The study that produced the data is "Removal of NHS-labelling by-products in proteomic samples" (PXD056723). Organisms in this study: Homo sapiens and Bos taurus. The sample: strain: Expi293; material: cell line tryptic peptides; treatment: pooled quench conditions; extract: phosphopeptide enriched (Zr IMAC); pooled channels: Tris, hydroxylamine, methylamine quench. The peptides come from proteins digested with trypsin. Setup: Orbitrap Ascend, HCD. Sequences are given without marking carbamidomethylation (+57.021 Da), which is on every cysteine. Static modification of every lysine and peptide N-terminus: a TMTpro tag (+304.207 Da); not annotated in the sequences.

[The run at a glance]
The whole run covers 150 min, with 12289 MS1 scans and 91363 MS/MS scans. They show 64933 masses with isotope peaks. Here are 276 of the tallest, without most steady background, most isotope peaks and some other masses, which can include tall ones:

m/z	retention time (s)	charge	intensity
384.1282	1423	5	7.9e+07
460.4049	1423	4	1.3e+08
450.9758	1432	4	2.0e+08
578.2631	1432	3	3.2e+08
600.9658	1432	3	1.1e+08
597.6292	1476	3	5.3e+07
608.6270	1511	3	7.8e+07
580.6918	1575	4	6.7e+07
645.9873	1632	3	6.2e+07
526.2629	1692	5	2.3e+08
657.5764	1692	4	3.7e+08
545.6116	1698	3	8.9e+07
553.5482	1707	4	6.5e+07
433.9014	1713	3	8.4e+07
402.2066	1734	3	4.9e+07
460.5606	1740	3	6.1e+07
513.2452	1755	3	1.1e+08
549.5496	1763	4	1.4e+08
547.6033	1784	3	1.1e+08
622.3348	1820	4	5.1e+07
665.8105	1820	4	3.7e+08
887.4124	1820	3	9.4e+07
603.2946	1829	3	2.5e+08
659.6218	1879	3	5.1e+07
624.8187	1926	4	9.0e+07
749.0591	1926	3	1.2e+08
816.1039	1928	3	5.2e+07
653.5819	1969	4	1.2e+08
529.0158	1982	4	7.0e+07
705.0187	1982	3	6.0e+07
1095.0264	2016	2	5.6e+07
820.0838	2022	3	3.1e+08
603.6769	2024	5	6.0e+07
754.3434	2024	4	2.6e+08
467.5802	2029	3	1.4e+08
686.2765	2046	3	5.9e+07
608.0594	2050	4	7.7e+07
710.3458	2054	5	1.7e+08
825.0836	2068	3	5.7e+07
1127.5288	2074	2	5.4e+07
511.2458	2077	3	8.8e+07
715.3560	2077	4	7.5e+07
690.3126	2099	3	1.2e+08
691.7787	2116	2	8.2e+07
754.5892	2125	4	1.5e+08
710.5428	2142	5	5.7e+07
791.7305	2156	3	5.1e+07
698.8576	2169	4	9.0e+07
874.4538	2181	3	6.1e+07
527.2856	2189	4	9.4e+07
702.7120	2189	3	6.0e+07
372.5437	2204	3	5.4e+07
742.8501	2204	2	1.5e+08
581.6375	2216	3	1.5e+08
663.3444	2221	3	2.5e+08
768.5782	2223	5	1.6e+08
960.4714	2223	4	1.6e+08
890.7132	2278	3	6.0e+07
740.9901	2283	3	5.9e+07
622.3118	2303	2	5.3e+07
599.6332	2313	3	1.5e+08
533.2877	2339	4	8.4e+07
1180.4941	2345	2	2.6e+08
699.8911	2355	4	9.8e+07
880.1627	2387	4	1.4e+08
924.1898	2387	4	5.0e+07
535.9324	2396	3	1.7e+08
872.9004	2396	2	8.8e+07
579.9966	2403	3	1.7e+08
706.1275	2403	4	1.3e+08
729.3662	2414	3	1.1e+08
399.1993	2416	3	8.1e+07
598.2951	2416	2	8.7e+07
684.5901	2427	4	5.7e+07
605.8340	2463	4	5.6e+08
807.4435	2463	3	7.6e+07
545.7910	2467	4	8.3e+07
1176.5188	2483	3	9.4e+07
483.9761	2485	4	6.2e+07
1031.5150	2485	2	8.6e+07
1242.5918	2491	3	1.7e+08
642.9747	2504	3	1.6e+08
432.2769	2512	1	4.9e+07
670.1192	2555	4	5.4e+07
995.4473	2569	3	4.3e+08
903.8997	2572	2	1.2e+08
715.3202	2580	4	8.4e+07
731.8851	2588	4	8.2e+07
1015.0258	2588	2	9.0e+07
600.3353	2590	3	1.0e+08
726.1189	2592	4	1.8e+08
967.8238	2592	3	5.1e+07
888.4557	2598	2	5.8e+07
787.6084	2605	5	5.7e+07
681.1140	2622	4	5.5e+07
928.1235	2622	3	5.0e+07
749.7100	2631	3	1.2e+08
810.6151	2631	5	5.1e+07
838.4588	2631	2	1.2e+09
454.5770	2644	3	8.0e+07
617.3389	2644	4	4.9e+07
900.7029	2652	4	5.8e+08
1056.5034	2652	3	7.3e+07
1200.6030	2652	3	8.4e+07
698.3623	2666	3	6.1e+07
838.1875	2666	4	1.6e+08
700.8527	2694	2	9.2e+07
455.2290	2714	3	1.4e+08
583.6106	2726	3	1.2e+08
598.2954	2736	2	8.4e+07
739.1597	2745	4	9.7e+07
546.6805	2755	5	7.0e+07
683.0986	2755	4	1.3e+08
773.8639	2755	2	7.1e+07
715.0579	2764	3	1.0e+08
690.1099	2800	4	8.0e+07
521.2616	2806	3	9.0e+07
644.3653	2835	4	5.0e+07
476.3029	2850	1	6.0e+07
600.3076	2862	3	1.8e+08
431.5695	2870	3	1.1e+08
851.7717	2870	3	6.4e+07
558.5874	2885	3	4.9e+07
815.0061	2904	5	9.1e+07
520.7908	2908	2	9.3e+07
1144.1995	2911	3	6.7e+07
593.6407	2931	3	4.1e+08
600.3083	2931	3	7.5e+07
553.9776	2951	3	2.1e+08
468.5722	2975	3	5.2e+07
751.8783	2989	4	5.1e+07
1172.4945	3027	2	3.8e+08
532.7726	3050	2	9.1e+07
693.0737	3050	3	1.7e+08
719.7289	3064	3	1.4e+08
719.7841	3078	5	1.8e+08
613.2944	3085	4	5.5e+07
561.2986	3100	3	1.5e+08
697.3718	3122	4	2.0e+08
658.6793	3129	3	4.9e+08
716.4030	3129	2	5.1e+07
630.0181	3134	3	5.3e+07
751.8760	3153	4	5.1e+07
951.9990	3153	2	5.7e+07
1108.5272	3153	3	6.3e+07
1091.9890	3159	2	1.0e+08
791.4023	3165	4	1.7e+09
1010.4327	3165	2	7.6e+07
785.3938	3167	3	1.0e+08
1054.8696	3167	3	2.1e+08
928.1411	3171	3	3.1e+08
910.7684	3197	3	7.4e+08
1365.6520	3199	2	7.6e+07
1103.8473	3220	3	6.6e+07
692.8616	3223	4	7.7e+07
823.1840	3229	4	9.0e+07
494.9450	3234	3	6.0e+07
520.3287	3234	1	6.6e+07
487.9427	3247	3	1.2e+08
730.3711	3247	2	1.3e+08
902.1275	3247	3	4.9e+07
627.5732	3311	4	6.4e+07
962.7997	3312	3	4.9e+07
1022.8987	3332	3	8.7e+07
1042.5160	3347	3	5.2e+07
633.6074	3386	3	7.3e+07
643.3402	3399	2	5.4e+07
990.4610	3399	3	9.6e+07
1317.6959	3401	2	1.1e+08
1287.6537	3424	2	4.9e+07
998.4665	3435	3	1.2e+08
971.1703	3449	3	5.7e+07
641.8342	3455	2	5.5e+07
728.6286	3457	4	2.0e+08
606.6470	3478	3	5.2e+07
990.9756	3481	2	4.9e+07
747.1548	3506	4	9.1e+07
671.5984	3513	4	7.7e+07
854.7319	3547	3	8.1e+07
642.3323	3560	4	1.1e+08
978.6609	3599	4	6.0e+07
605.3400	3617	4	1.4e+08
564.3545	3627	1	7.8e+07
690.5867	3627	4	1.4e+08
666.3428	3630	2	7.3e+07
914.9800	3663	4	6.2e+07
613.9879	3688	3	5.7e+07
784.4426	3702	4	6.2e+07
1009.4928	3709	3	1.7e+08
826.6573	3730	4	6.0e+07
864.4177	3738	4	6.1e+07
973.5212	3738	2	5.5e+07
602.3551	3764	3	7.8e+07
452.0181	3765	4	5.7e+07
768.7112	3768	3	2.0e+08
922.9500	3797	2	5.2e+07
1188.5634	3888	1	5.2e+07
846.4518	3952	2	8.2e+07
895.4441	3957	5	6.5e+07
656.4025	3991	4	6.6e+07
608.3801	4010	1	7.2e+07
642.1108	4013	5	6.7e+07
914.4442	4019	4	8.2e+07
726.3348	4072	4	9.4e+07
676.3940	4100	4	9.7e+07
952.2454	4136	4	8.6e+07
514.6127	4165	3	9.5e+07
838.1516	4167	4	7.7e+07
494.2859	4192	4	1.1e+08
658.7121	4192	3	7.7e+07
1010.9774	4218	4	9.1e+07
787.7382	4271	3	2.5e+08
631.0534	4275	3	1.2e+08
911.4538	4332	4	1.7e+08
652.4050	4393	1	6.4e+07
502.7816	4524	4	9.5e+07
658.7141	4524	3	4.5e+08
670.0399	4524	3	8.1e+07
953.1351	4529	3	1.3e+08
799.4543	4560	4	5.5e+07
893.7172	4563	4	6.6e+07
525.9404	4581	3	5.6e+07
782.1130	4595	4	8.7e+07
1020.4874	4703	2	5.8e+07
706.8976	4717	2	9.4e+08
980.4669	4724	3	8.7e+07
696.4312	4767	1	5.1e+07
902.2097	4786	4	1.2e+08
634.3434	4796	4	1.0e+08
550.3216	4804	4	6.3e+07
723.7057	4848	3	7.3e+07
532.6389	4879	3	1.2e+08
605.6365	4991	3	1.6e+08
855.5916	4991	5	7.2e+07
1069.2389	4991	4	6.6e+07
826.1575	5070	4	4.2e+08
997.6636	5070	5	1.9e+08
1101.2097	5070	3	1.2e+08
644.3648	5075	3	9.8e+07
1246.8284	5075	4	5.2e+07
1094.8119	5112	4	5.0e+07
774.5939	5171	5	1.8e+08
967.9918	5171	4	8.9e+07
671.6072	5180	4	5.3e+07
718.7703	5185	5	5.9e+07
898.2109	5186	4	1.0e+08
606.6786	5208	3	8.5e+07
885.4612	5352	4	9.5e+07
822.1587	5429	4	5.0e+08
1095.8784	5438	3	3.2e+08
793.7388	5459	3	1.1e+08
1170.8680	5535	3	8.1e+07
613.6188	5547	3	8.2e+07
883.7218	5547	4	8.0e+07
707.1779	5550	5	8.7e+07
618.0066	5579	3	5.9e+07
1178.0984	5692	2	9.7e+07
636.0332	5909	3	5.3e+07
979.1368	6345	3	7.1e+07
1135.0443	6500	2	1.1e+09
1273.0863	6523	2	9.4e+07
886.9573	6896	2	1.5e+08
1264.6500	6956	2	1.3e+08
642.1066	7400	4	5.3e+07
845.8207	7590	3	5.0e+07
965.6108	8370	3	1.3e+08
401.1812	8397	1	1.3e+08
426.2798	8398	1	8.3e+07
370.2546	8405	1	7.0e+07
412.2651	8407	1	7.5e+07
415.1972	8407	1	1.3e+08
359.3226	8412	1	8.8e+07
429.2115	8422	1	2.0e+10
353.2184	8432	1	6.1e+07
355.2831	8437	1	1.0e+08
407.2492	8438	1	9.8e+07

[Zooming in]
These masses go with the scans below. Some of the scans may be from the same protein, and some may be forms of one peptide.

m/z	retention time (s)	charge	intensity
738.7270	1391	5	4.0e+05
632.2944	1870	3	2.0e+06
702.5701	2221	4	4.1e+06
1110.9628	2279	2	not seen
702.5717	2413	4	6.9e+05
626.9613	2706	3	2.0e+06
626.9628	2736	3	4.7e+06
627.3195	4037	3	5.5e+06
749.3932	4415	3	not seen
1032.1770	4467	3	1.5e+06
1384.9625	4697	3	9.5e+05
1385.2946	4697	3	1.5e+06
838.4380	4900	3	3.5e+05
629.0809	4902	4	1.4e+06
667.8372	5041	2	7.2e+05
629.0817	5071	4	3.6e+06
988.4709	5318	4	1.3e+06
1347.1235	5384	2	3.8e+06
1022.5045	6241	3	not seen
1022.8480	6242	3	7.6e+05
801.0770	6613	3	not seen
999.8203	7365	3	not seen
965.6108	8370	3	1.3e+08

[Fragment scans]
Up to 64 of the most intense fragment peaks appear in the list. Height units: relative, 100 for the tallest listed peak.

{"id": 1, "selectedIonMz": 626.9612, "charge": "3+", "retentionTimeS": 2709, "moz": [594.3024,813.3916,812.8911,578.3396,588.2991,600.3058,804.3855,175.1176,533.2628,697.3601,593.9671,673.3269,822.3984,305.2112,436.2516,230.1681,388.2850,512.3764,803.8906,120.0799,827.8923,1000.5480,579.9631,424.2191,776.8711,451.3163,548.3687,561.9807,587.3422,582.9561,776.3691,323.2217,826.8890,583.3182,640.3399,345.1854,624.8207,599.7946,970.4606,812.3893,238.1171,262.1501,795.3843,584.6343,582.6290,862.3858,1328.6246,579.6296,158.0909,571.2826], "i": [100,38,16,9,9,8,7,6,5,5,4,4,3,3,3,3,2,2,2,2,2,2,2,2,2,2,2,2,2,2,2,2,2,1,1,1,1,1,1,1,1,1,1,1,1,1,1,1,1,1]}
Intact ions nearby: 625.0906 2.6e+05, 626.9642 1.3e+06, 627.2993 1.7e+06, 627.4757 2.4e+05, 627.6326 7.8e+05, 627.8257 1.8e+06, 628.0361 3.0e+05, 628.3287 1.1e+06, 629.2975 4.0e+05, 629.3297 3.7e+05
Annotation: 120.0799 is immonium F, 158.0909 is y1-NH3, 175.1176 is y1, 262.1501 is y2, 305.2112 is cleaved tag, 345.1854 is y6++, 424.2191 is y8++, 436.2516 is b1, 533.2628 is y5, 571.2826 is y12-H3PO4++, 583.3182 is b2, 594.3024 is precursor-H3PO4+++, 599.7946 is y13-H3PO4++, 624.8207 is b10-H3PO4++, 640.3399 is b3, 673.3269 is y14-H3PO4++, 697.3601 is b4, 803.8906 is b14-H3PO4++
Rank 1: MFGGPGT(ph)ASRPSSSR
P(correct): 75%
Lower-ranked matches: MFGGPGTAS(ph)RPSSSR (confidence 25%)
Too few site-determining ions to place the modification firmly.
From: Vimentin (VIM, P08670)

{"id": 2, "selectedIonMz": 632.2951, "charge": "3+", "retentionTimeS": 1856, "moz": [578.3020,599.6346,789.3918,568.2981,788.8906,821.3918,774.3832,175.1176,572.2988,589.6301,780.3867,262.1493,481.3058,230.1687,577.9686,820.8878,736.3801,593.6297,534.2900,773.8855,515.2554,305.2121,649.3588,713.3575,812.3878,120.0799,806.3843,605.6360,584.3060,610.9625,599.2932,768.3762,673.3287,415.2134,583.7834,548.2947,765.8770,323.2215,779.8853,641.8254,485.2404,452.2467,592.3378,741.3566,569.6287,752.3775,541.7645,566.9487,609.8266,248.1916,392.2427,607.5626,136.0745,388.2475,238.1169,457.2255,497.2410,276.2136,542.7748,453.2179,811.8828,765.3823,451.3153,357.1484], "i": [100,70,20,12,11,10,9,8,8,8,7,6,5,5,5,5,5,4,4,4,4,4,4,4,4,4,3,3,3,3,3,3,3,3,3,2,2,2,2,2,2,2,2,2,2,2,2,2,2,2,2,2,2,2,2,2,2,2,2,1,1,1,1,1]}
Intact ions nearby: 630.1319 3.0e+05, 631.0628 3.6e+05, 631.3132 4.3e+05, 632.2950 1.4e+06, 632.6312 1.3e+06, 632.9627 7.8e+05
Annotation: 120.0799 is immonium F, 175.1176 is y1, 262.1493 is y2, 305.2121 is cleaved tag, 415.2134 is y8-H3PO4++, 452.2467 is b1, 515.2554 is y5-H3PO4, 542.7748 is y11-H3PO4++, 592.3378 is b3-CH4SO, 599.6346 is precursor-H3PO4+++, 610.9625 is precursor-CH4SO+++, 641.8254 is b10++, 649.3588 is b4-CH4SO, 673.3287 is y14-H3PO4++, 713.3575 is b4, 768.3762 is b13-H3PO4++
Rank 1: M(ox)FGGPGTASRPSS(ph)SR
P(correct): 60%
Lower-ranked matches: M(ox)FGGPGTASRPS(ph)SSR (confidence 20%)
Too few site-determining ions to place the modification firmly.
From: Vimentin (VIM, P08670)

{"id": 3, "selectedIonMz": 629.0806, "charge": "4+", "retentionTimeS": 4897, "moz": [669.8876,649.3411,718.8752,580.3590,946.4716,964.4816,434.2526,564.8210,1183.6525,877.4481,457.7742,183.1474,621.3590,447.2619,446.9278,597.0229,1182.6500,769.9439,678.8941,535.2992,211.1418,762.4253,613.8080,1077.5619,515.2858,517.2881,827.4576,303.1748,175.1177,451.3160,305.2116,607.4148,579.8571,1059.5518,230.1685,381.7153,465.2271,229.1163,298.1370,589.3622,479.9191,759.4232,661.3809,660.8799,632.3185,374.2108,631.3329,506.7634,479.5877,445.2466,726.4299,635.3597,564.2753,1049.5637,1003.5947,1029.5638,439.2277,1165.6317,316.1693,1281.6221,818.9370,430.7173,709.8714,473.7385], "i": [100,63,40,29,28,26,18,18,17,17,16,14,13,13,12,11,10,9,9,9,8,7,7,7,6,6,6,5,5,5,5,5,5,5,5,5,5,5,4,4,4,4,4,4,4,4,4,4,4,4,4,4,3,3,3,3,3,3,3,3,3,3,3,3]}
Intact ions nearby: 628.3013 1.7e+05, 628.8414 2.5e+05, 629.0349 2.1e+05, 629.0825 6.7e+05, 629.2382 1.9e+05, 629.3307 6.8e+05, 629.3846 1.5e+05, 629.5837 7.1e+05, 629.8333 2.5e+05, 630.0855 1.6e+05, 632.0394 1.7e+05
Annotation: 175.1177 is y1, 183.1474 is int LP-CO, 211.1418 is int LP, 229.1163 is int LD, 305.2116 is cleaved tag, 434.2526 is b1, 457.7742 is y5-H3PO4++, 479.5877 is y9+++, 479.9191 is y9+++ iso1, 506.7634 is y5++, 515.2858 is y6-H3PO4++, 535.2992 is b2, 564.2753 is y6++, 564.8210 is y7-H3PO4++, 607.4148 is y2, 613.8080 is y7++, 631.3329 is b3-H2O, 632.3185 is b3-NH3, 649.3411 is b3, 669.8876 is y9-H3PO4++, 709.8714 is y9-H2O++, 718.8752 is y9++, 726.4299 is y10-H3PO4++, 762.4253 is b4, 769.9439 is y11-H3PO4++, 818.9370 is y11++, 827.4576 is y12-H3PO4++, 877.4481 is b5, 946.4716 is b6-H2O, 964.4816 is b6, 1029.5638 is y6-H3PO4, 1049.5637 is a7, 1059.5518 is b7-H2O, 1077.5619 is b7
Rank 1: ETNLDSLPLVDTHS(ph)KR
P(correct): 60%
Lower-ranked matches: ETNLDSLPLVDT(ph)HSKR (confidence 40%)
Too few site-determining ions to place the modification firmly.
From: Vimentin (VIM, P08670)

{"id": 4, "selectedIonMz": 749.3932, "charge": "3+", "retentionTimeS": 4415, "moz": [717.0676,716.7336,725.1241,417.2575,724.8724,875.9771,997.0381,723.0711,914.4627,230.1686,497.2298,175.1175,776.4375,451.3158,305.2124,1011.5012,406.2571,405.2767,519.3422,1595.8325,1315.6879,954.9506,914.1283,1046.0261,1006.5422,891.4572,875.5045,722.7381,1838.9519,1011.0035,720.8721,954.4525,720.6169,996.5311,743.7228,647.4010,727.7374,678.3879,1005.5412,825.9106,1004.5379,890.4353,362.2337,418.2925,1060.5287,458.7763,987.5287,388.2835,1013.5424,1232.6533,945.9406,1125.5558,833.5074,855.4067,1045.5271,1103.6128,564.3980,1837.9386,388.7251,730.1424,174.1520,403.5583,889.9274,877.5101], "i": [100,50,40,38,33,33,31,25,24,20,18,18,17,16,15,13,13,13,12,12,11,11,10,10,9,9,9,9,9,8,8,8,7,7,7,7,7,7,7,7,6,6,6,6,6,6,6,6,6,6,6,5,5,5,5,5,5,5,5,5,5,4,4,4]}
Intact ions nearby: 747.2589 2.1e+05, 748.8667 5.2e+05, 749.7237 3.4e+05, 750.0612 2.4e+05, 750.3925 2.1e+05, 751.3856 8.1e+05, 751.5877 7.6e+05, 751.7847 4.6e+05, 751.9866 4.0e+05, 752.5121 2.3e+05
Annotation: 175.1175 is y1, 305.2124 is cleaved tag, 417.2575 is y4++, 458.7763 is y5-H3PO4++, 716.7336 is precursor-H3PO4+++, 717.0676 is precursor-H3PO4+++ iso1, 743.7228 is precursor-NH3+++, 833.5074 is y4, 891.4572 is b5, 987.5287 is b6-NH3, 1004.5379 is b6, 1005.5412 is b6 iso1, 1103.6128 is b7, 1125.5558 is y6-H2O, 1232.6533 is b8, 1315.6879 is b9-H3PO4
Rank 1: ANSWQLVET(ph)PEKR
P(correct): 99%
From: Disks large-associated protein 4 (DLGAP4, Q9Y2H0)

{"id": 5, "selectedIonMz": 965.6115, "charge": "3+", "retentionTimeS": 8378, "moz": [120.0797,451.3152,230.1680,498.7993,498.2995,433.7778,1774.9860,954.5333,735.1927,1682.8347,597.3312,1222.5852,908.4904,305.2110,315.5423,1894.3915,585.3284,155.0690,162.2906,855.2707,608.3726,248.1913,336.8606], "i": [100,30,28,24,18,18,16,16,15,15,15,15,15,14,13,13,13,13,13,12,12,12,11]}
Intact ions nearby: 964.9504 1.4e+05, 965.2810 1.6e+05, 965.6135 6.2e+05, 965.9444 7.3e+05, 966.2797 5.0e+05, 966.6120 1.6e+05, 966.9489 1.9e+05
Annotation: 433.7778 is b2++, 451.3152 is y1, 498.2995 is b3++
Rank 1: KEEKKPPPPVPK
P(correct): 25%
From: Disks large-associated protein 4 (DLGAP4, Q9Y2H0), if the peptide is right

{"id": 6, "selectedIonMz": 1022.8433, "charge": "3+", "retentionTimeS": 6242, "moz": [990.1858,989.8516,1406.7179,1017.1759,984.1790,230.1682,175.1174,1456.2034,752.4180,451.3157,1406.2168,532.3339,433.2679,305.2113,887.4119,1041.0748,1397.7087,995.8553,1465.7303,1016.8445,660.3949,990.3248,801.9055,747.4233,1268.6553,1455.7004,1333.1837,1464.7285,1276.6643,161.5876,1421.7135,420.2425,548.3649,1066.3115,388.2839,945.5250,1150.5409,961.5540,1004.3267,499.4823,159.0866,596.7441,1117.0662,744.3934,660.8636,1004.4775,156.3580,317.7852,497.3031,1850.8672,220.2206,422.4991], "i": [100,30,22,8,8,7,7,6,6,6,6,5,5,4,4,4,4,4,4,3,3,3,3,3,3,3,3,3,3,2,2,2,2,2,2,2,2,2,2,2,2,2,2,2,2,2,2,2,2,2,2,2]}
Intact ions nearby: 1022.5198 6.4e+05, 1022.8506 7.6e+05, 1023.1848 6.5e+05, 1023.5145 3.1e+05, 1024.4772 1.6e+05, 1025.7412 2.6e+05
Annotation: 175.1174 is y1, 305.2113 is cleaved tag, 433.2679 is b1, 532.3339 is b2, 660.3949 is b3, 747.4233 is b4, 752.4180 is y11-H3PO4++, 887.4119 is y8-H3PO4, 961.5540 is b6, 989.8516 is precursor-H3PO4+++, 990.1858 is precursor-H3PO4+++ iso1, 1016.8445 is precursor-NH3+++, 1017.1759 is precursor-NH3+++ iso1, 1041.0748 is b13++, 1464.7285 is b10, 1465.7303 is b10 iso1
Rank 1: QVQSLTCEVDALKGTNES(ph)LER selected as M+1
P(correct): 60%
Lower-ranked matches: QVQSLTCEVDALKGT(ph)NESLER selected as M+1 (confidence 25%)
Too few site-determining ions to place the modification firmly.
From: Vimentin (VIM, P08670)

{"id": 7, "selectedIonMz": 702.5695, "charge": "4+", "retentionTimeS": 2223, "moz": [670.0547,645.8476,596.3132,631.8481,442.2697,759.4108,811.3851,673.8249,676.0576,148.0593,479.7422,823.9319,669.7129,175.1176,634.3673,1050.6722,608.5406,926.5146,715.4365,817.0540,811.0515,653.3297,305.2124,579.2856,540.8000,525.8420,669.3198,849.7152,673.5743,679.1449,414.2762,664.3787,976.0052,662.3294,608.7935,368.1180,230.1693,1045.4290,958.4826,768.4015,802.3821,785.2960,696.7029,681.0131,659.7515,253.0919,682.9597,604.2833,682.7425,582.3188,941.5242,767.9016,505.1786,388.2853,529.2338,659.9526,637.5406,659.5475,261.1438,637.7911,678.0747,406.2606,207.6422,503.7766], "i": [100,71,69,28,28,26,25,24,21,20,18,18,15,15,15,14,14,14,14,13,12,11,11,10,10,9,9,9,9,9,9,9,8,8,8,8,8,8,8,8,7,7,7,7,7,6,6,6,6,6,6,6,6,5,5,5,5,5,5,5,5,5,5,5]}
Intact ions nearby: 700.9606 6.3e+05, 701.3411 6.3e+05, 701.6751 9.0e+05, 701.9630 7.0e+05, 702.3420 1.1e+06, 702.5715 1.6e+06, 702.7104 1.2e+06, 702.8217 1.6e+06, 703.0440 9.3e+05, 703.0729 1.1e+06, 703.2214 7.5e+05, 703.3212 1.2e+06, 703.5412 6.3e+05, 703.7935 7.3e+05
Annotation: 148.0593 is y1, 261.1438 is y2, 305.2124 is cleaved tag, 368.1180 is int HDD, 406.2606 is b1, 503.7766 is b6++, 505.1786 is int HHDD, 596.3132 is b8++, 634.3673 is b3, 645.8476 is b9++, 678.0747 is precursor-H3PO4++++, 759.4108 is b11++, 823.9319 is b12++, 849.7152 is b19+++
Rank 1: TVETRDGQVINETS(ph)QHHDDLE
P(correct): 70%
Lower-ranked matches: TVETRDGQVINET(ph)SQHHDDLE (confidence 25%)
Too few site-determining ions to place the modification firmly.
From: Vimentin (VIM, P08670)

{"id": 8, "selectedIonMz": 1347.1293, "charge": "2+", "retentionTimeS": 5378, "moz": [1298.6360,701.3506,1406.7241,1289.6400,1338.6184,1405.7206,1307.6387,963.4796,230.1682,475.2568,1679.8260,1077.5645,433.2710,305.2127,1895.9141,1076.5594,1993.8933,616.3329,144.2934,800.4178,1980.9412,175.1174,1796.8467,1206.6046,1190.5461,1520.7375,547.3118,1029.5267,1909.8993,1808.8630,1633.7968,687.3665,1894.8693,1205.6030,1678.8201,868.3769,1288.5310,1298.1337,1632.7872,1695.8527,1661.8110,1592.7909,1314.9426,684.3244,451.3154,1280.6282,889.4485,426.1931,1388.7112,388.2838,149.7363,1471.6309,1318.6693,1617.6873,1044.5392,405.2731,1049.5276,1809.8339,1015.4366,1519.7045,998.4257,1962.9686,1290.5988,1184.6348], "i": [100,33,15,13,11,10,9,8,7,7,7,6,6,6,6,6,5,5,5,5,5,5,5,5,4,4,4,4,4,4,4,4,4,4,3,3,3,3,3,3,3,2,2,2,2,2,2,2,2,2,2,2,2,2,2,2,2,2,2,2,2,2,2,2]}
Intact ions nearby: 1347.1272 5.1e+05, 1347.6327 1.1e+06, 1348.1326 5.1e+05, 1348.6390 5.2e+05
Annotation: 175.1174 is y1, 305.2127 is cleaved tag, 405.2731 is a1, 426.1931 is int PEAQ, 433.2710 is b1, 475.2568 is y4, 547.3118 is b2, 616.3329 is b3-H3PO4, 684.3244 is y6-NH3, 687.3665 is b4-H3PO4, 701.3506 is y6, 800.4178 is y7, 868.3769 is b5-H2O, 963.4796 is y8, 1015.4366 is b6, 1076.5594 is y9, 1077.5645 is y9 iso1, 1190.5461 is b9-H3PO4, 1205.6030 is y10, 1206.6046 is y10 iso1, 1288.5310 is b9, 1298.1337 is precursor-H3PO4++, 1318.6693 is y11, 1338.6184 is precursor-NH3++, 1388.7112 is y12-NH3, 1405.7206 is y12, 1406.7241 is y12 iso1, 1471.6309 is b11-NH3, 1519.7045 is b12-H3PO4, 1520.7375 is y13, 1617.6873 is b12, 1632.7872 is b13-H3PO4, 1633.7968 is b13-H3PO4 iso1, 1661.8110 is y15-NH3, 1678.8201 is y15
Rank 1: QNS(ph)ATESADSIEIYVPEAQTR
P(correct): 98%
From: Disks large-associated protein 4 (DLGAP4, Q9Y2H0)

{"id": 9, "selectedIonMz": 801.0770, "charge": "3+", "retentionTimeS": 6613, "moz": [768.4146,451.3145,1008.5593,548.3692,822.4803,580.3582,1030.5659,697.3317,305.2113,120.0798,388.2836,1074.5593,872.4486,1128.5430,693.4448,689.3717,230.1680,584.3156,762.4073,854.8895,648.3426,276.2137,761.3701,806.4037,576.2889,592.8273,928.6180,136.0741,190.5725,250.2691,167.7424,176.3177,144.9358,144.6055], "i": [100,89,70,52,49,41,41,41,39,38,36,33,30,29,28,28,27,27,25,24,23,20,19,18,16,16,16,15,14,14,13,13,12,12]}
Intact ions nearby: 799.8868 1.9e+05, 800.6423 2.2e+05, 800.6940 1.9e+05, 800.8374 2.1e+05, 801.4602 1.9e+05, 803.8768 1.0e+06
Annotation: 305.2113 is cleaved tag, 451.3145 is y1, 576.2889 is b3-H3PO4, 580.3582 is y2, 584.3156 is b8-H3PO4++, 648.3426 is b9-H3PO4++, 689.3717 is b4-H3PO4, 693.4448 is y3, 697.3317 is b9++, 768.4146 is precursor-H3PO4+++, 822.4803 is y4, 854.8895 is b11++, 1008.5593 is y5, 1030.5659 is b7-H3PO4, 1128.5430 is b7
Rank 1: S(ph)DSLILDHQWELEK
P(correct): 55%
Lower-ranked matches: SDS(ph)LILDHQWELEK (confidence 45%)
Too few site-determining ions to place the modification firmly.
From: Kinesin-like protein KIF1A (KIF1A, Q12756)

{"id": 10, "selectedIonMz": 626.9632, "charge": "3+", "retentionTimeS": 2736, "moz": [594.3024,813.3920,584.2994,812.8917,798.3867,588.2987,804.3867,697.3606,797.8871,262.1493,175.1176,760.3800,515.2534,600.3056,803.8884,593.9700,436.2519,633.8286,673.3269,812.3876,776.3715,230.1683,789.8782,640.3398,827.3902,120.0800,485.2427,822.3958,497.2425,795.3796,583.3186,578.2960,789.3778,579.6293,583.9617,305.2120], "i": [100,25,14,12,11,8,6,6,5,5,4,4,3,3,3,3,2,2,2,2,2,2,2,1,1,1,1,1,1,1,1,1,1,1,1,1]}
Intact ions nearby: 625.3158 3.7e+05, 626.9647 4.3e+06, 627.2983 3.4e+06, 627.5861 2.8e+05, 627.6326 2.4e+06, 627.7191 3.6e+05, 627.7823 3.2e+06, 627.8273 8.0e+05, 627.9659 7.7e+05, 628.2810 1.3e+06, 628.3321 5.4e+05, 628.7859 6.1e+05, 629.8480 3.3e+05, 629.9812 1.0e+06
Annotation: 120.0800 is immonium F, 175.1176 is y1, 262.1493 is y2, 305.2120 is cleaved tag, 436.2519 is b1, 515.2534 is y5-H3PO4, 583.3186 is b2, 594.3024 is precursor-H3PO4+++, 633.8286 is b10++, 640.3398 is b3, 673.3269 is y14-H3PO4++, 697.3606 is b4, 760.3800 is b13-H3PO4++, 803.8884 is b14-H3PO4++
Rank 1: MFGGPGTASRPSS(ph)SR
P(correct): 70%
Lower-ranked matches: MFGGPGTASRPS(ph)SSR (confidence 25%)
Too few site-determining ions to place the modification firmly.
From: Vimentin (VIM, P08670)

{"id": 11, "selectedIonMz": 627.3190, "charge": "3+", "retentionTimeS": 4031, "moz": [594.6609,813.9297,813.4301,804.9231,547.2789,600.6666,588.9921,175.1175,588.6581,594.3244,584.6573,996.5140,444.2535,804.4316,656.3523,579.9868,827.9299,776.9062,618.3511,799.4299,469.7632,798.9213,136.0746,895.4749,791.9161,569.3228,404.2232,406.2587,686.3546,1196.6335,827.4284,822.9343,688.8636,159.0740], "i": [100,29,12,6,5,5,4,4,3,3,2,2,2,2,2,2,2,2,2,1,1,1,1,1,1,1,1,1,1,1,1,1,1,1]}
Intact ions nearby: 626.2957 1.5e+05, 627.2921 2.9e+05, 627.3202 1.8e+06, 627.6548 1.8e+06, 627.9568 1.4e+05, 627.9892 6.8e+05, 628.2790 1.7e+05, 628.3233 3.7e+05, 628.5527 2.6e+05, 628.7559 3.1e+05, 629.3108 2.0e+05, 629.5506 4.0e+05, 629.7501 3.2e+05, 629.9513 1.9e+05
Annotation: 136.0746 is immonium Y, 175.1175 is y1, 406.2587 is b1, 444.2535 is y8++, 547.2789 is y5, 569.3228 is b2, 594.6609 is precursor-H3PO4+++, 618.3511 is b9-H3PO4++, 656.3523 is b3, 686.3546 is y6-NH3, 688.8636 is y13-H3PO4++, 799.4299 is y7-NH3, 804.4316 is b13-H3PO4++, 895.4749 is b6-H3PO4
Rank 1: TYSLGS(ph)ALRPSTSR
P(correct): 85%
From: Vimentin (VIM, P08670)

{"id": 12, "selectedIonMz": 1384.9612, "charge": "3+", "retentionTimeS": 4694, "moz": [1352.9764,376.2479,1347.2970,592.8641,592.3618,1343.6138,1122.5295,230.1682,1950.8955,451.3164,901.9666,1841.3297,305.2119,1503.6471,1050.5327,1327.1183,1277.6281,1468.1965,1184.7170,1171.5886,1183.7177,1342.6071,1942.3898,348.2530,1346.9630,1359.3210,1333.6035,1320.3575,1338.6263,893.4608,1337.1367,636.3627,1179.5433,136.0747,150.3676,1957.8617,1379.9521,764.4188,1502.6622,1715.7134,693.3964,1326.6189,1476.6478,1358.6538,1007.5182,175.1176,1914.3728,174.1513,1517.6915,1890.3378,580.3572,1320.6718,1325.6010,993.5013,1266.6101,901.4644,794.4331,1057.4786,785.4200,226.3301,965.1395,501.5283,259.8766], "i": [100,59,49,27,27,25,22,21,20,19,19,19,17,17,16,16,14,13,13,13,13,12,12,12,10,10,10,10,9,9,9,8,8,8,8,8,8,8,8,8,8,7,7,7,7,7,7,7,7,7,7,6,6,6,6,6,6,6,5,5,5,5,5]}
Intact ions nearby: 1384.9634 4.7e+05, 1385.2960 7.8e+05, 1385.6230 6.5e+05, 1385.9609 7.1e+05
Annotation: 136.0747 is immonium Y, 305.2119 is cleaved tag, 348.2530 is a1, 376.2479 is b1, 451.3164 is y1, 580.3572 is y2, 592.3618 is y5++, 592.8641 is y5++ iso1, 636.3627 is b3, 693.3964 is y7++, 764.4188 is b4, 893.4608 is b5, 901.4644 is y11++, 1122.5295 is b7, 1179.5433 is b8, 1183.7177 is y5, 1184.7170 is y5 iso1, 1342.6071 is b9
Rank 1: APYQENDGYCPDLELS(ph)DSEAESDGNKEK
P(correct): 75%
Lower-ranked matches: APYQENDGYCPDLELSDS(ph)EAESDGNKEK (confidence 15%); APYQENDGYCPDLELSDSEAES(ph)DGNKEK (confidence 5%)
Too few site-determining ions to place the modification firmly.
From: Protein Jade-3 (JADE3, Q92613)

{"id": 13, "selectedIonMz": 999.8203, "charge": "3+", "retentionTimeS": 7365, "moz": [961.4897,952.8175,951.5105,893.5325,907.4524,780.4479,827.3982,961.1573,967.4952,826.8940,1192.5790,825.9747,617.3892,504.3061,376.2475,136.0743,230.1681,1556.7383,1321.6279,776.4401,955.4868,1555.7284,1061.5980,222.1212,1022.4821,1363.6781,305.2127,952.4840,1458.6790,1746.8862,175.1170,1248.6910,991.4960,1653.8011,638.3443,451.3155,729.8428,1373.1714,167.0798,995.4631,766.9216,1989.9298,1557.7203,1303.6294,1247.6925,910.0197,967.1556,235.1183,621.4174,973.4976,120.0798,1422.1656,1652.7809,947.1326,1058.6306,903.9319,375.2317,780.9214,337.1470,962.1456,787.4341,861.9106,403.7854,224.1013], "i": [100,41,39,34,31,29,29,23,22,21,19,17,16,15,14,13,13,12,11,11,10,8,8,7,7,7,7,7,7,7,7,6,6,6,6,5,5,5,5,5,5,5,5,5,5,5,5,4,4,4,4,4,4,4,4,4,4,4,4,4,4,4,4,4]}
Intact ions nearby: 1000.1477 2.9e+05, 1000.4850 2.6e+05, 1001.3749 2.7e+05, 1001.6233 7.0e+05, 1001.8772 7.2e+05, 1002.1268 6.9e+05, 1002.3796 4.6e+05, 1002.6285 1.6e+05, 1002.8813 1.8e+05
Annotation: 120.0798 is immonium F, 136.0743 is immonium Y, 175.1170 is y1, 305.2127 is cleaved tag, 375.2317 is y3, 376.2475 is b1, 504.3061 is b2, 617.3892 is b3, 729.8428 is y13++, 780.4479 is b4, 826.8940 is y15++, 827.3982 is y15++ iso1, 893.5325 is b5, 907.4524 is y8, 967.1556 is precursor-H3PO4+++, 1022.4821 is y9, 1192.5790 is y11, 1247.6925 is b9-H3PO4, 1248.6910 is b9-H3PO4 iso1, 1321.6279 is y12, 1458.6790 is y13, 1555.7284 is y14, 1556.7383 is y14 iso1, 1652.7809 is y15
Rank 1: AQLYLPSTS(ph)PPHEGLDGFAQELSR
P(correct): 65%
Lower-ranked matches: AQLYLPS(ph)TSPPHEGLDGFAQELSR (confidence 25%); AQLYLPST(ph)SPPHEGLDGFAQELSR (confidence 5%)
Too few site-determining ions to place the modification firmly.
From: Centrobin (CNTROB, Q8N137)

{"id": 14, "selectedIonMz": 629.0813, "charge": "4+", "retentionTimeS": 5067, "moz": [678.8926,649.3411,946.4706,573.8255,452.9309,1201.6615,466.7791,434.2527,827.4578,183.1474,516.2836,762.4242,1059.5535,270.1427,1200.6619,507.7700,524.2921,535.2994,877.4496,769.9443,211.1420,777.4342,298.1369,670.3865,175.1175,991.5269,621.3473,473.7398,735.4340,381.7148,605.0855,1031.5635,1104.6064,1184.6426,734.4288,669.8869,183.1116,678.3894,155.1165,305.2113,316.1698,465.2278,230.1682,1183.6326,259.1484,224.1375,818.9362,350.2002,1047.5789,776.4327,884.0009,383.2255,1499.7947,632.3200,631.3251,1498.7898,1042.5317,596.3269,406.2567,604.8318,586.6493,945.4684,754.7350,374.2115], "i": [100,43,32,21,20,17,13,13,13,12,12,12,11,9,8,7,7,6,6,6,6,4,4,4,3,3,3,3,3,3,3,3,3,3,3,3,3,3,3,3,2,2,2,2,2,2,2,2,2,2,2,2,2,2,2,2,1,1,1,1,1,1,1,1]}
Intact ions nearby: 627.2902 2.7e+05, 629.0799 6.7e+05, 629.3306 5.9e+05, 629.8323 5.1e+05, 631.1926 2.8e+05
Annotation: 175.1175 is y1, 183.1474 is int LP-CO, 211.1420 is int LP, 305.2113 is cleaved tag, 406.2567 is a1, 434.2527 is b1, 452.9309 is y9+++, 466.7791 is y5++, 524.2921 is y6++, 535.2994 is b2, 573.8255 is y7++, 621.3473 is a3, 631.3251 is b3-H2O, 632.3200 is b3-NH3, 649.3411 is b3, 669.8869 is y9-H2O++, 670.3865 is y9-NH3++, 678.8926 is y9++, 734.4288 is a4, 735.4340 is y10++, 762.4242 is b4, 769.9443 is y11-H3PO4++, 818.9362 is y11++, 827.4578 is y12-H3PO4++, 877.4496 is b5, 884.0009 is y13-H3PO4++, 946.4706 is b6-H3PO4, 1047.5789 is y6, 1059.5535 is b7-H3PO4
Rank 1: ETNLDS(ph)LPLVDTHSKR
P(correct): 99%
From: Vimentin (VIM, P08670)

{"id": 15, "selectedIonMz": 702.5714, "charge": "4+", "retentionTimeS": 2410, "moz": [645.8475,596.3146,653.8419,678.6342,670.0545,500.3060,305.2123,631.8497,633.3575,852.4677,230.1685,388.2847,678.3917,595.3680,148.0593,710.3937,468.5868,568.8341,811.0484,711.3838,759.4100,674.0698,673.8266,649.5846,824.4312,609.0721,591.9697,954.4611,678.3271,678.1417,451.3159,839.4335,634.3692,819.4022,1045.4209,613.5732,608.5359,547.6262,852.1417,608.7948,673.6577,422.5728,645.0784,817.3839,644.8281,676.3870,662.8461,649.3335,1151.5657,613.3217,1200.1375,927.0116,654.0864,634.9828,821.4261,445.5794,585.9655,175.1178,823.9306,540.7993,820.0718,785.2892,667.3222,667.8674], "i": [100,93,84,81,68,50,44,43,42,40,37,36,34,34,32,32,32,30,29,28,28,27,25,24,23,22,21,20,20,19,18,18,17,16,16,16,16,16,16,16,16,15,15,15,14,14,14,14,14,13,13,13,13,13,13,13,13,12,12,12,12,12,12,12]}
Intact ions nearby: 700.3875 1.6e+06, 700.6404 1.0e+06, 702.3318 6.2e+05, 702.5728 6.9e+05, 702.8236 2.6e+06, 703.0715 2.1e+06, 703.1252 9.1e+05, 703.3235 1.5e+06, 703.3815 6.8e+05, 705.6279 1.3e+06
Annotation: 148.0593 is y1, 305.2123 is cleaved tag, 596.3146 is b8++, 634.3692 is b3, 645.8475 is b9++, 759.4100 is b11++, 823.9306 is b12++, 824.4312 is b12++ iso1
Rank 1: TVETRDGQVINETS(ph)QHHDDLE
P(correct): 65%
Lower-ranked matches: TVETRDGQVINET(ph)SQHHDDLE (confidence 25%)
Too few site-determining ions to place the modification firmly.
From: Vimentin (VIM, P08670)

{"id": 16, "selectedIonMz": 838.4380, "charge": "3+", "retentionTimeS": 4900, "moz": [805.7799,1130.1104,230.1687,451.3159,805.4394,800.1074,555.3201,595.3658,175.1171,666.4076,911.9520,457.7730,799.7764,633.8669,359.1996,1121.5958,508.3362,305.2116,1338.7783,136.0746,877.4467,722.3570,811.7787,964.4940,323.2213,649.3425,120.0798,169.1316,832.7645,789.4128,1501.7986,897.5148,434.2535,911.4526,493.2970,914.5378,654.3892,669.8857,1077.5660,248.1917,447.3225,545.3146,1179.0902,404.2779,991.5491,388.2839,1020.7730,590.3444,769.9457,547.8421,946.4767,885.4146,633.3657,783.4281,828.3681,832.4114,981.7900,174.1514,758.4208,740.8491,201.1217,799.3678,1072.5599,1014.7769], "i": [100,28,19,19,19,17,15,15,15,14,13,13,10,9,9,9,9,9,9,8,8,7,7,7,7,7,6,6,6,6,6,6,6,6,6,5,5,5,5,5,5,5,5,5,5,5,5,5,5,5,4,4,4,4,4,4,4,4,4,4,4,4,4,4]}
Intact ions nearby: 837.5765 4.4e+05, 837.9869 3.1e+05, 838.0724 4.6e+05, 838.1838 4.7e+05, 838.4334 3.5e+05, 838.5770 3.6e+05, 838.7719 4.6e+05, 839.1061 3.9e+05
The same neutral mass as scan 14, at another charge, but 3 min earlier. A modification may sit on another residue here, which would move the fragments between the two sites. Recurring here: that scan's b1, b3, b5 and y1.
Annotation: 175.1171 is y1, 305.2116 is cleaved tag, 434.2535 is b1, 457.7730 is y5-H3PO4++, 649.3425 is b3, 669.8857 is y9-H3PO4++, 769.9457 is y11-H3PO4++, 805.7799 is precursor-H3PO4+++, 832.7645 is precursor-NH3+++, 877.4467 is b5, 914.5378 is y5-H3PO4, 946.4767 is b6-H2O, 964.4940 is b6, 991.5491 is y15-H3PO4++, 1077.5660 is b7, 1338.7783 is y9-H3PO4, 1501.7986 is b11
Rank 1: ETNLDSLPLVDTHS(ph)KR
P(correct): 60%
Lower-ranked matches: ETNLDSLPLVDT(ph)HSKR (confidence 25%)
Too few site-determining ions to place the modification firmly.
From: Vimentin (VIM, P08670)

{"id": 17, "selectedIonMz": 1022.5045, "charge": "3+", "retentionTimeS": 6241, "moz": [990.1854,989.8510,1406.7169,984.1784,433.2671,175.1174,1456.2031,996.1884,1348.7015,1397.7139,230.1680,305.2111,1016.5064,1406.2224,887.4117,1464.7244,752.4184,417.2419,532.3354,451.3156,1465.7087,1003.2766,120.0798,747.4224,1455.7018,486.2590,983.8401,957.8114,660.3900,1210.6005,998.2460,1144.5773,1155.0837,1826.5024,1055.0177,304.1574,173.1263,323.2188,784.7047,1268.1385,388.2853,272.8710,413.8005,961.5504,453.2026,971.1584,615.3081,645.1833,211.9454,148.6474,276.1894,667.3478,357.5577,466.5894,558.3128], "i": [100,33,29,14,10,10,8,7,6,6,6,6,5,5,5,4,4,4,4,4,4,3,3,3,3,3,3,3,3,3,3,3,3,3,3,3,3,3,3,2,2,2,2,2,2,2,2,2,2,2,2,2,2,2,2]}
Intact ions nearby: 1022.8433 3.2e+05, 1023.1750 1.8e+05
Annotation: 175.1174 is y1, 304.1574 is y2, 305.2111 is cleaved tag, 417.2419 is y3, 433.2671 is b1, 486.2590 is y4-H3PO4, 532.3354 is b2, 615.3081 is y5-H3PO4, 660.3900 is b3, 747.4224 is b4, 752.4184 is y11-H3PO4++, 887.4117 is y8-H3PO4, 961.5504 is b6, 989.8510 is precursor-H3PO4+++, 990.1854 is precursor-H3PO4+++ iso1, 1016.5064 is precursor-H2O+++, 1268.1385 is y20-H3PO4++, 1464.7244 is b10
Rank 1: QVQSLTCEVDALKGTNES(ph)LER
P(correct): 95%
From: Vimentin (VIM, P08670)

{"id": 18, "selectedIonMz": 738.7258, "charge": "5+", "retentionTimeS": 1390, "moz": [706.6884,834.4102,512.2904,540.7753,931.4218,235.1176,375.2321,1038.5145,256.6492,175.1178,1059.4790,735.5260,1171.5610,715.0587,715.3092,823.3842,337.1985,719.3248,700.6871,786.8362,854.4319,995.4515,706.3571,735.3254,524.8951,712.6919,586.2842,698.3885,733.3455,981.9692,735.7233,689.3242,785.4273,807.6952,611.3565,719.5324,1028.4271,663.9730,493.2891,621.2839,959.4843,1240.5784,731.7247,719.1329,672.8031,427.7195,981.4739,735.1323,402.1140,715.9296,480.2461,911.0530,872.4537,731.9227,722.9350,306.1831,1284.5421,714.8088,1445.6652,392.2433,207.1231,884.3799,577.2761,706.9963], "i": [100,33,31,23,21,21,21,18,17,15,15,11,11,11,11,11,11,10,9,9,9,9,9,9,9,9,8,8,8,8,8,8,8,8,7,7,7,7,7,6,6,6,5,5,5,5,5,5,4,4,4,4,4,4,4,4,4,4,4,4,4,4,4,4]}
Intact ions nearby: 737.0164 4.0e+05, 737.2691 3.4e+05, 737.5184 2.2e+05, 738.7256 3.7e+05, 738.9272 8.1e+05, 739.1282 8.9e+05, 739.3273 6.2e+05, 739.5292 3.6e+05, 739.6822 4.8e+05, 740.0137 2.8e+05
Annotation: 175.1178 is y1, 207.1231 is int PH-CO, 235.1176 is int PH, 256.6492 is y4++, 306.1831 is y5++, 375.2321 is y3, 392.2433 is b1, 402.1140 is int PHS(ph), 480.2461 is y9++, 493.2891 is b2, 512.2904 is y4, 524.8951 is y14+++, 577.2761 is y11-H2O++, 586.2842 is y11++, 611.3565 is y5, 621.2839 is b14+++, 663.9730 is b15+++, 689.3242 is y13-H3PO4++, 698.3885 is y6, 719.1329 is precursor-H3PO4^5, 735.1323 is precursor-H2O^5, 735.3254 is precursor-NH3^5, 735.5260 is precursor-NH3^5 iso1, 735.7233 is precursor-NH3^5 iso2, 785.4273 is y7, 786.8362 is y14++, 823.3842 is b12++, 834.4102 is b5, 872.4537 is y8, 911.0530 is b21+++, 931.4218 is b14++, 959.4843 is y9, 995.4515 is b15++, 1059.4790 is b16++, 1171.5610 is y11, 1240.5784 is y12-H3PO4
Rank 1: STPEDHRNSSTETDQQPHS(ph)PDSSSSVHSIR
P(correct): 99%
From: Protein Jade-3 (JADE3, Q92613)

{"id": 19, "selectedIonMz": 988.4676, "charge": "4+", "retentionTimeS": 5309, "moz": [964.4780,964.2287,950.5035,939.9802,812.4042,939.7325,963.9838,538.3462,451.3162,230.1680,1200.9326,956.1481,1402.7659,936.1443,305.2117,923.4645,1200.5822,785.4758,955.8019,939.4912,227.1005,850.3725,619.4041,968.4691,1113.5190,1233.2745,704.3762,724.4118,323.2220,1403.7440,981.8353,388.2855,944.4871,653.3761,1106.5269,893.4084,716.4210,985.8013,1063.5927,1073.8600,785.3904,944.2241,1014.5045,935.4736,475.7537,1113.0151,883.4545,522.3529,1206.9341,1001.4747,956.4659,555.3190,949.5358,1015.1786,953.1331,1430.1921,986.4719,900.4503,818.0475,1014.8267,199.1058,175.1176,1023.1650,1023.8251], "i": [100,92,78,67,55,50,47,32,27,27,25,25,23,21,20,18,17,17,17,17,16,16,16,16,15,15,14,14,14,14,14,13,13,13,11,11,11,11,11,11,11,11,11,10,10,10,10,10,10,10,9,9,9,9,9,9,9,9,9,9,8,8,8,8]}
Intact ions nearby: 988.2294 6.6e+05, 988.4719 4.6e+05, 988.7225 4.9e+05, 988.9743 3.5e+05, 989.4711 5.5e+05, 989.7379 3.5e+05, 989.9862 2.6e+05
Annotation: 305.2117 is cleaved tag, 451.3162 is y1, 475.7537 is y6++, 538.3462 is y2, 653.3761 is y3, 704.3762 is b10++, 724.4118 is y4, 812.4042 is b5, 850.3725 is b19+++, 950.5035 is y6, 963.9838 is precursor-H3PO4++++, 964.2287 is precursor-H3PO4++++ iso1, 964.4780 is precursor-H3PO4++++ iso2, 1063.5927 is y7, 1113.0151 is b17-H3PO4++, 1113.5190 is b17-H3PO4++ iso1, 1402.7659 is y10
Rank 1: YGATDLRTPQPCS(ph)RPAS(ph)PEPELLPEADSK
P(correct): 75%
Lower-ranked matches: YGATDLRT(ph)PQPCSRPAS(ph)PEPELLPEADSK (confidence 10%)
Too few site-determining ions to place the modification firmly.
From: Kinesin-like protein KIF1A (KIF1A, Q12756)

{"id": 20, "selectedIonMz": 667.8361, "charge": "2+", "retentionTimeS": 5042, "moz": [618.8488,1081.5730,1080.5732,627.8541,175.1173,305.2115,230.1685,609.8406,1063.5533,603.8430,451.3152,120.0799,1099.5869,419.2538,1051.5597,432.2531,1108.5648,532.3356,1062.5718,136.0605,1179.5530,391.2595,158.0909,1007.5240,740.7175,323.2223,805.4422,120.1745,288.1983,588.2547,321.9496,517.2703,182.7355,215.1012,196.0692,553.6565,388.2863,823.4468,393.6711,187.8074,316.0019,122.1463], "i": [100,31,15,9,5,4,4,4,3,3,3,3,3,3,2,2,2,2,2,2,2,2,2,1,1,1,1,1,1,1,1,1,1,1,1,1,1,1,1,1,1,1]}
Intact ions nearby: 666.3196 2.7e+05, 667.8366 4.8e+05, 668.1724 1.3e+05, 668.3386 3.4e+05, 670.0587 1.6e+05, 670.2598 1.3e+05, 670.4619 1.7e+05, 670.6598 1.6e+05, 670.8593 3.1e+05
Annotation: 120.0799 is immonium F, 158.0909 is y1-NH3, 175.1173 is y1, 288.1983 is y2, 305.2115 is cleaved tag, 391.2595 is a1, 419.2538 is b1, 432.2531 is y4, 532.3356 is b2, 618.8488 is precursor-H3PO4++, 805.4422 is b5-H3PO4, 1062.5718 is b8-H3PO4
Rank 1: NLFGS(ph)GSLR
P(correct): 90%
Lower-ranked matches: NLFGSGS(ph)LR (confidence 10%)
Too few site-determining ions to place the modification firmly.
From: Kinesin-like protein KIF1A (KIF1A, Q12756)

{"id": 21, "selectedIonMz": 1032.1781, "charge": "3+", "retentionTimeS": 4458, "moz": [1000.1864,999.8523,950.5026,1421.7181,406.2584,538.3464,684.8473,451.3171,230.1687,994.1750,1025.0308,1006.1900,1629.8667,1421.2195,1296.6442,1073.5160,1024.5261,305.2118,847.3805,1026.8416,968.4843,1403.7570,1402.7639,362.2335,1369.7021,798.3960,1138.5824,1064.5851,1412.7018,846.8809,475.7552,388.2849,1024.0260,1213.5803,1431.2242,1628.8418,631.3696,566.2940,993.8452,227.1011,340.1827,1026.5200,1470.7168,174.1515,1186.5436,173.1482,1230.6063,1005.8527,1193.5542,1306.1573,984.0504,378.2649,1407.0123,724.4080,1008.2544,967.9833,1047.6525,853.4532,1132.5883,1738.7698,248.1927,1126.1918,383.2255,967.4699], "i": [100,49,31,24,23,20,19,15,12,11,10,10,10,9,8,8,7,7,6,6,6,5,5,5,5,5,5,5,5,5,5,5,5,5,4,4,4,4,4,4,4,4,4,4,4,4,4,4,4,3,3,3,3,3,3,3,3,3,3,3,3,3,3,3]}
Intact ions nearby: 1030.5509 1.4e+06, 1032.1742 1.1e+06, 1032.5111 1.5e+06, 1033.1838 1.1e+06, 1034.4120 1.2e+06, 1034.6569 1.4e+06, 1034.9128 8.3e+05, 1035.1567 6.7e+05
Annotation: 305.2118 is cleaved tag, 340.1827 is int PEL, 378.2649 is a1, 406.2584 is b1, 451.3171 is y1, 475.7552 is y6++, 538.3464 is y2, 566.2940 is b7++, 631.3696 is b3, 684.8473 is b10-H3PO4++, 724.4080 is y4, 846.8809 is b12++, 847.3805 is b12++ iso1, 853.4532 is y5, 950.5026 is y6, 967.4699 is b15-H3PO4++, 1024.0260 is b16-H3PO4++, 1024.5261 is b16-H3PO4++ iso1, 1025.0308 is b16-H3PO4++ iso2, 1402.7639 is y10, 1403.7570 is y10 iso1, 1628.8418 is y12
Rank 1: TPQPCSRPAS(ph)PEPELLPEADSK
P(correct): 98%
From: Kinesin-like protein KIF1A (KIF1A, Q12756)

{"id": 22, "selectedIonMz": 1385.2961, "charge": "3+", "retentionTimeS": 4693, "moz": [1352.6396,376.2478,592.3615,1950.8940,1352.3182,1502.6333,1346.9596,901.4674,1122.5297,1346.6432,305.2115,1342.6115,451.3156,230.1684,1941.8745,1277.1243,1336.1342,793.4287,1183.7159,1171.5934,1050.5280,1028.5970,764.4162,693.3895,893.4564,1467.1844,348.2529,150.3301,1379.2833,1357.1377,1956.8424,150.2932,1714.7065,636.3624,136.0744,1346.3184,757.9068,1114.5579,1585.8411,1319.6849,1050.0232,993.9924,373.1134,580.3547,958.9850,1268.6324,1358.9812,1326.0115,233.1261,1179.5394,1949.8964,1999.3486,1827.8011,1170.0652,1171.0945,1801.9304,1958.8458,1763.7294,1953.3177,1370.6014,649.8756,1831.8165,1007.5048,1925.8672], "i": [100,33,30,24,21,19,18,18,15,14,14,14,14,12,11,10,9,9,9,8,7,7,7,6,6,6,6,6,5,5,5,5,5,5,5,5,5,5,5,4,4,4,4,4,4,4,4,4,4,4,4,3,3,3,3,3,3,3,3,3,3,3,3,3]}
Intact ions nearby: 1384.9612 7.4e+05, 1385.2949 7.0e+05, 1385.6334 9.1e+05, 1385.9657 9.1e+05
Annotation: 136.0744 is immonium Y, 305.2115 is cleaved tag, 348.2529 is a1, 373.1134 is int CPD, 376.2478 is b1, 451.3156 is y1, 580.3547 is y2, 592.3615 is y5++, 636.3624 is b3, 649.8756 is y6++, 693.3895 is y7++, 757.9068 is y8++, 764.4162 is b4, 793.4287 is y9++, 893.4564 is b5, 901.4674 is y11++, 958.9850 is y12++, 1007.5048 is b6, 1050.0232 is y14-H3PO4++, 1050.5280 is y14-H3PO4++ iso1, 1114.5579 is y15-H3PO4++, 1122.5297 is b7, 1171.0945 is y16-H3PO4++, 1171.5934 is y16-H3PO4++ iso1, 1179.5394 is b8, 1183.7159 is y5, 1277.1243 is y18-H3PO4++, 1342.6115 is b9, 1352.3182 is precursor-H3PO4+++, 1357.1377 is y19-H3PO4++, 1379.2833 is precursor-NH3+++, 1467.1844 is y21-H3PO4++, 1502.6333 is b10, 1585.8411 is y9, 1714.7065 is b12, 1801.9304 is y11, 1827.8011 is b13, 1956.8424 is b14
Rank 1: APYQENDGYCPDLELS(ph)DSEAESDGNKEK selected as M+1
P(correct): 98%
From: Protein Jade-3 (JADE3, Q92613)

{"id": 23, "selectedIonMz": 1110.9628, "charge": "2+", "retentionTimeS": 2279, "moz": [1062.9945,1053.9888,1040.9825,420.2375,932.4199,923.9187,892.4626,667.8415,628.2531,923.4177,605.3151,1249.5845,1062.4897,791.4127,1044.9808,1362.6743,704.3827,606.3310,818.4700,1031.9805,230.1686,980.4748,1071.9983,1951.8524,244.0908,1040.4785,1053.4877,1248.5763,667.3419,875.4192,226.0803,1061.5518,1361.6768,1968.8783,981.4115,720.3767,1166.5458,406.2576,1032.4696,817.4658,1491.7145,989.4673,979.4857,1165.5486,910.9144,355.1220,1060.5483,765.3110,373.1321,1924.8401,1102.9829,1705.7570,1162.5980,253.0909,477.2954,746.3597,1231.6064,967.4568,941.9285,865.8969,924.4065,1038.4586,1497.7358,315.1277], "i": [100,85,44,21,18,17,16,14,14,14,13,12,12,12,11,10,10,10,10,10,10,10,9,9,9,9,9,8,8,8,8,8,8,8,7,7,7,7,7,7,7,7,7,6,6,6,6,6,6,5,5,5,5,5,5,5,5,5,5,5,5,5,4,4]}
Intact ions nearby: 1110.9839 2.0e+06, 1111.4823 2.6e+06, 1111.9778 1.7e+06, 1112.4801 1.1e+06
Annotation: 420.2375 is b1, 605.3151 is b3, 628.2531 is y5, 704.3827 is b4, 765.3110 is y6, 817.4658 is b5, 1060.5483 is b7, 1061.5518 is b7 iso1
Rank 1: DGQVINETS(ph)QHHDDLE
P(correct): 60%
Lower-ranked matches: DGQVINET(ph)SQHHDDLE (confidence 30%)
Too few site-determining ions to place the modification firmly.
From: Vimentin (VIM, P08670)

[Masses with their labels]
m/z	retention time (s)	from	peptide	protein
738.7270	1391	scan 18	STPEDHRNSSTETDQQPHS(ph)PDSSSSVHSIR	JADE3
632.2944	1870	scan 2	M(ox)FGGPGTASRPSS(ph)SR (site uncertain)	VIM
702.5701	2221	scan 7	TVETRDGQVINETS(ph)QHHDDLE (site uncertain)	VIM
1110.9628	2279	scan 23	DGQVINETS(ph)QHHDDLE (site uncertain)	VIM
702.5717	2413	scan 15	TVETRDGQVINETS(ph)QHHDDLE (site uncertain)	VIM
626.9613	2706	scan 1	MFGGPGT(ph)ASRPSSSR (site uncertain)	VIM
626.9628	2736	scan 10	MFGGPGTASRPSS(ph)SR (site uncertain)	VIM
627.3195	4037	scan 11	TYSLGS(ph)ALRPSTSR	VIM
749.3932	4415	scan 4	ANSWQLVET(ph)PEKR	DLGAP4
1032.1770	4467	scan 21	TPQPCSRPAS(ph)PEPELLPEADSK	KIF1A
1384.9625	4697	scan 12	APYQENDGYCPDLELS(ph)DSEAESDGNKEK (site uncertain)	JADE3
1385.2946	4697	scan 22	APYQENDGYCPDLELS(ph)DSEAESDGNKEK selected as M+1	JADE3
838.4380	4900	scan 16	ETNLDSLPLVDTHS(ph)KR (site uncertain)	VIM
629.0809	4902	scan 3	ETNLDSLPLVDTHS(ph)KR (site uncertain)	VIM
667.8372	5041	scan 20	NLFGS(ph)GSLR (site uncertain)	KIF1A
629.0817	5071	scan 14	ETNLDS(ph)LPLVDTHSKR	VIM
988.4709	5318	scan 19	YGATDLRTPQPCS(ph)RPAS(ph)PEPELLPEADSK (site uncertain)	KIF1A
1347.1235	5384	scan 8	QNS(ph)ATESADSIEIYVPEAQTR	DLGAP4
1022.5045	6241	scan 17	QVQSLTCEVDALKGTNES(ph)LER	VIM
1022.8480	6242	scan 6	QVQSLTCEVDALKGTNES(ph)LER selected as M+1 (site uncertain)	VIM
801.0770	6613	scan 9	S(ph)DSLILDHQWELEK (site uncertain)	KIF1A
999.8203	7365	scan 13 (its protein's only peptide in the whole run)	AQLYLPSTS(ph)PPHEGLDGFAQELSR (site uncertain)	CNTROB (rests on one peptide)
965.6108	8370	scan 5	KEEKKPPPPVPK (only a guess)	DLGAP4, if the peptide is right

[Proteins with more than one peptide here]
- Scans 1, 2, 3, 6, 7, 10, 11, 14, 15, 16, 17 and 23: 6 peptides of Vimentin (VIM, P08670). These scans cover residues 14-28, 37-50, 322-342, 425-440 and 446-466 of its 466 residues.
- Scans 4 and 8: 2 peptides of Disks large-associated protein 4 (DLGAP4, Q9Y2H0). These scans cover residues 907-919 and 971-991 of its 992 residues. Scan 5 may belong here too.
- Scans 9, 19, 20 and 21: 4 peptides of Kinesin-like protein KIF1A (KIF1A, Q12756). These scans cover residues 1306-1314, 1368-1381 and 1516-1544 of its 1690 residues.
- Scans 12, 18 and 22: 2 peptides of Protein Jade-3 (JADE3, Q92613). These scans cover residues 548-577 and 759-786 of its 823 residues.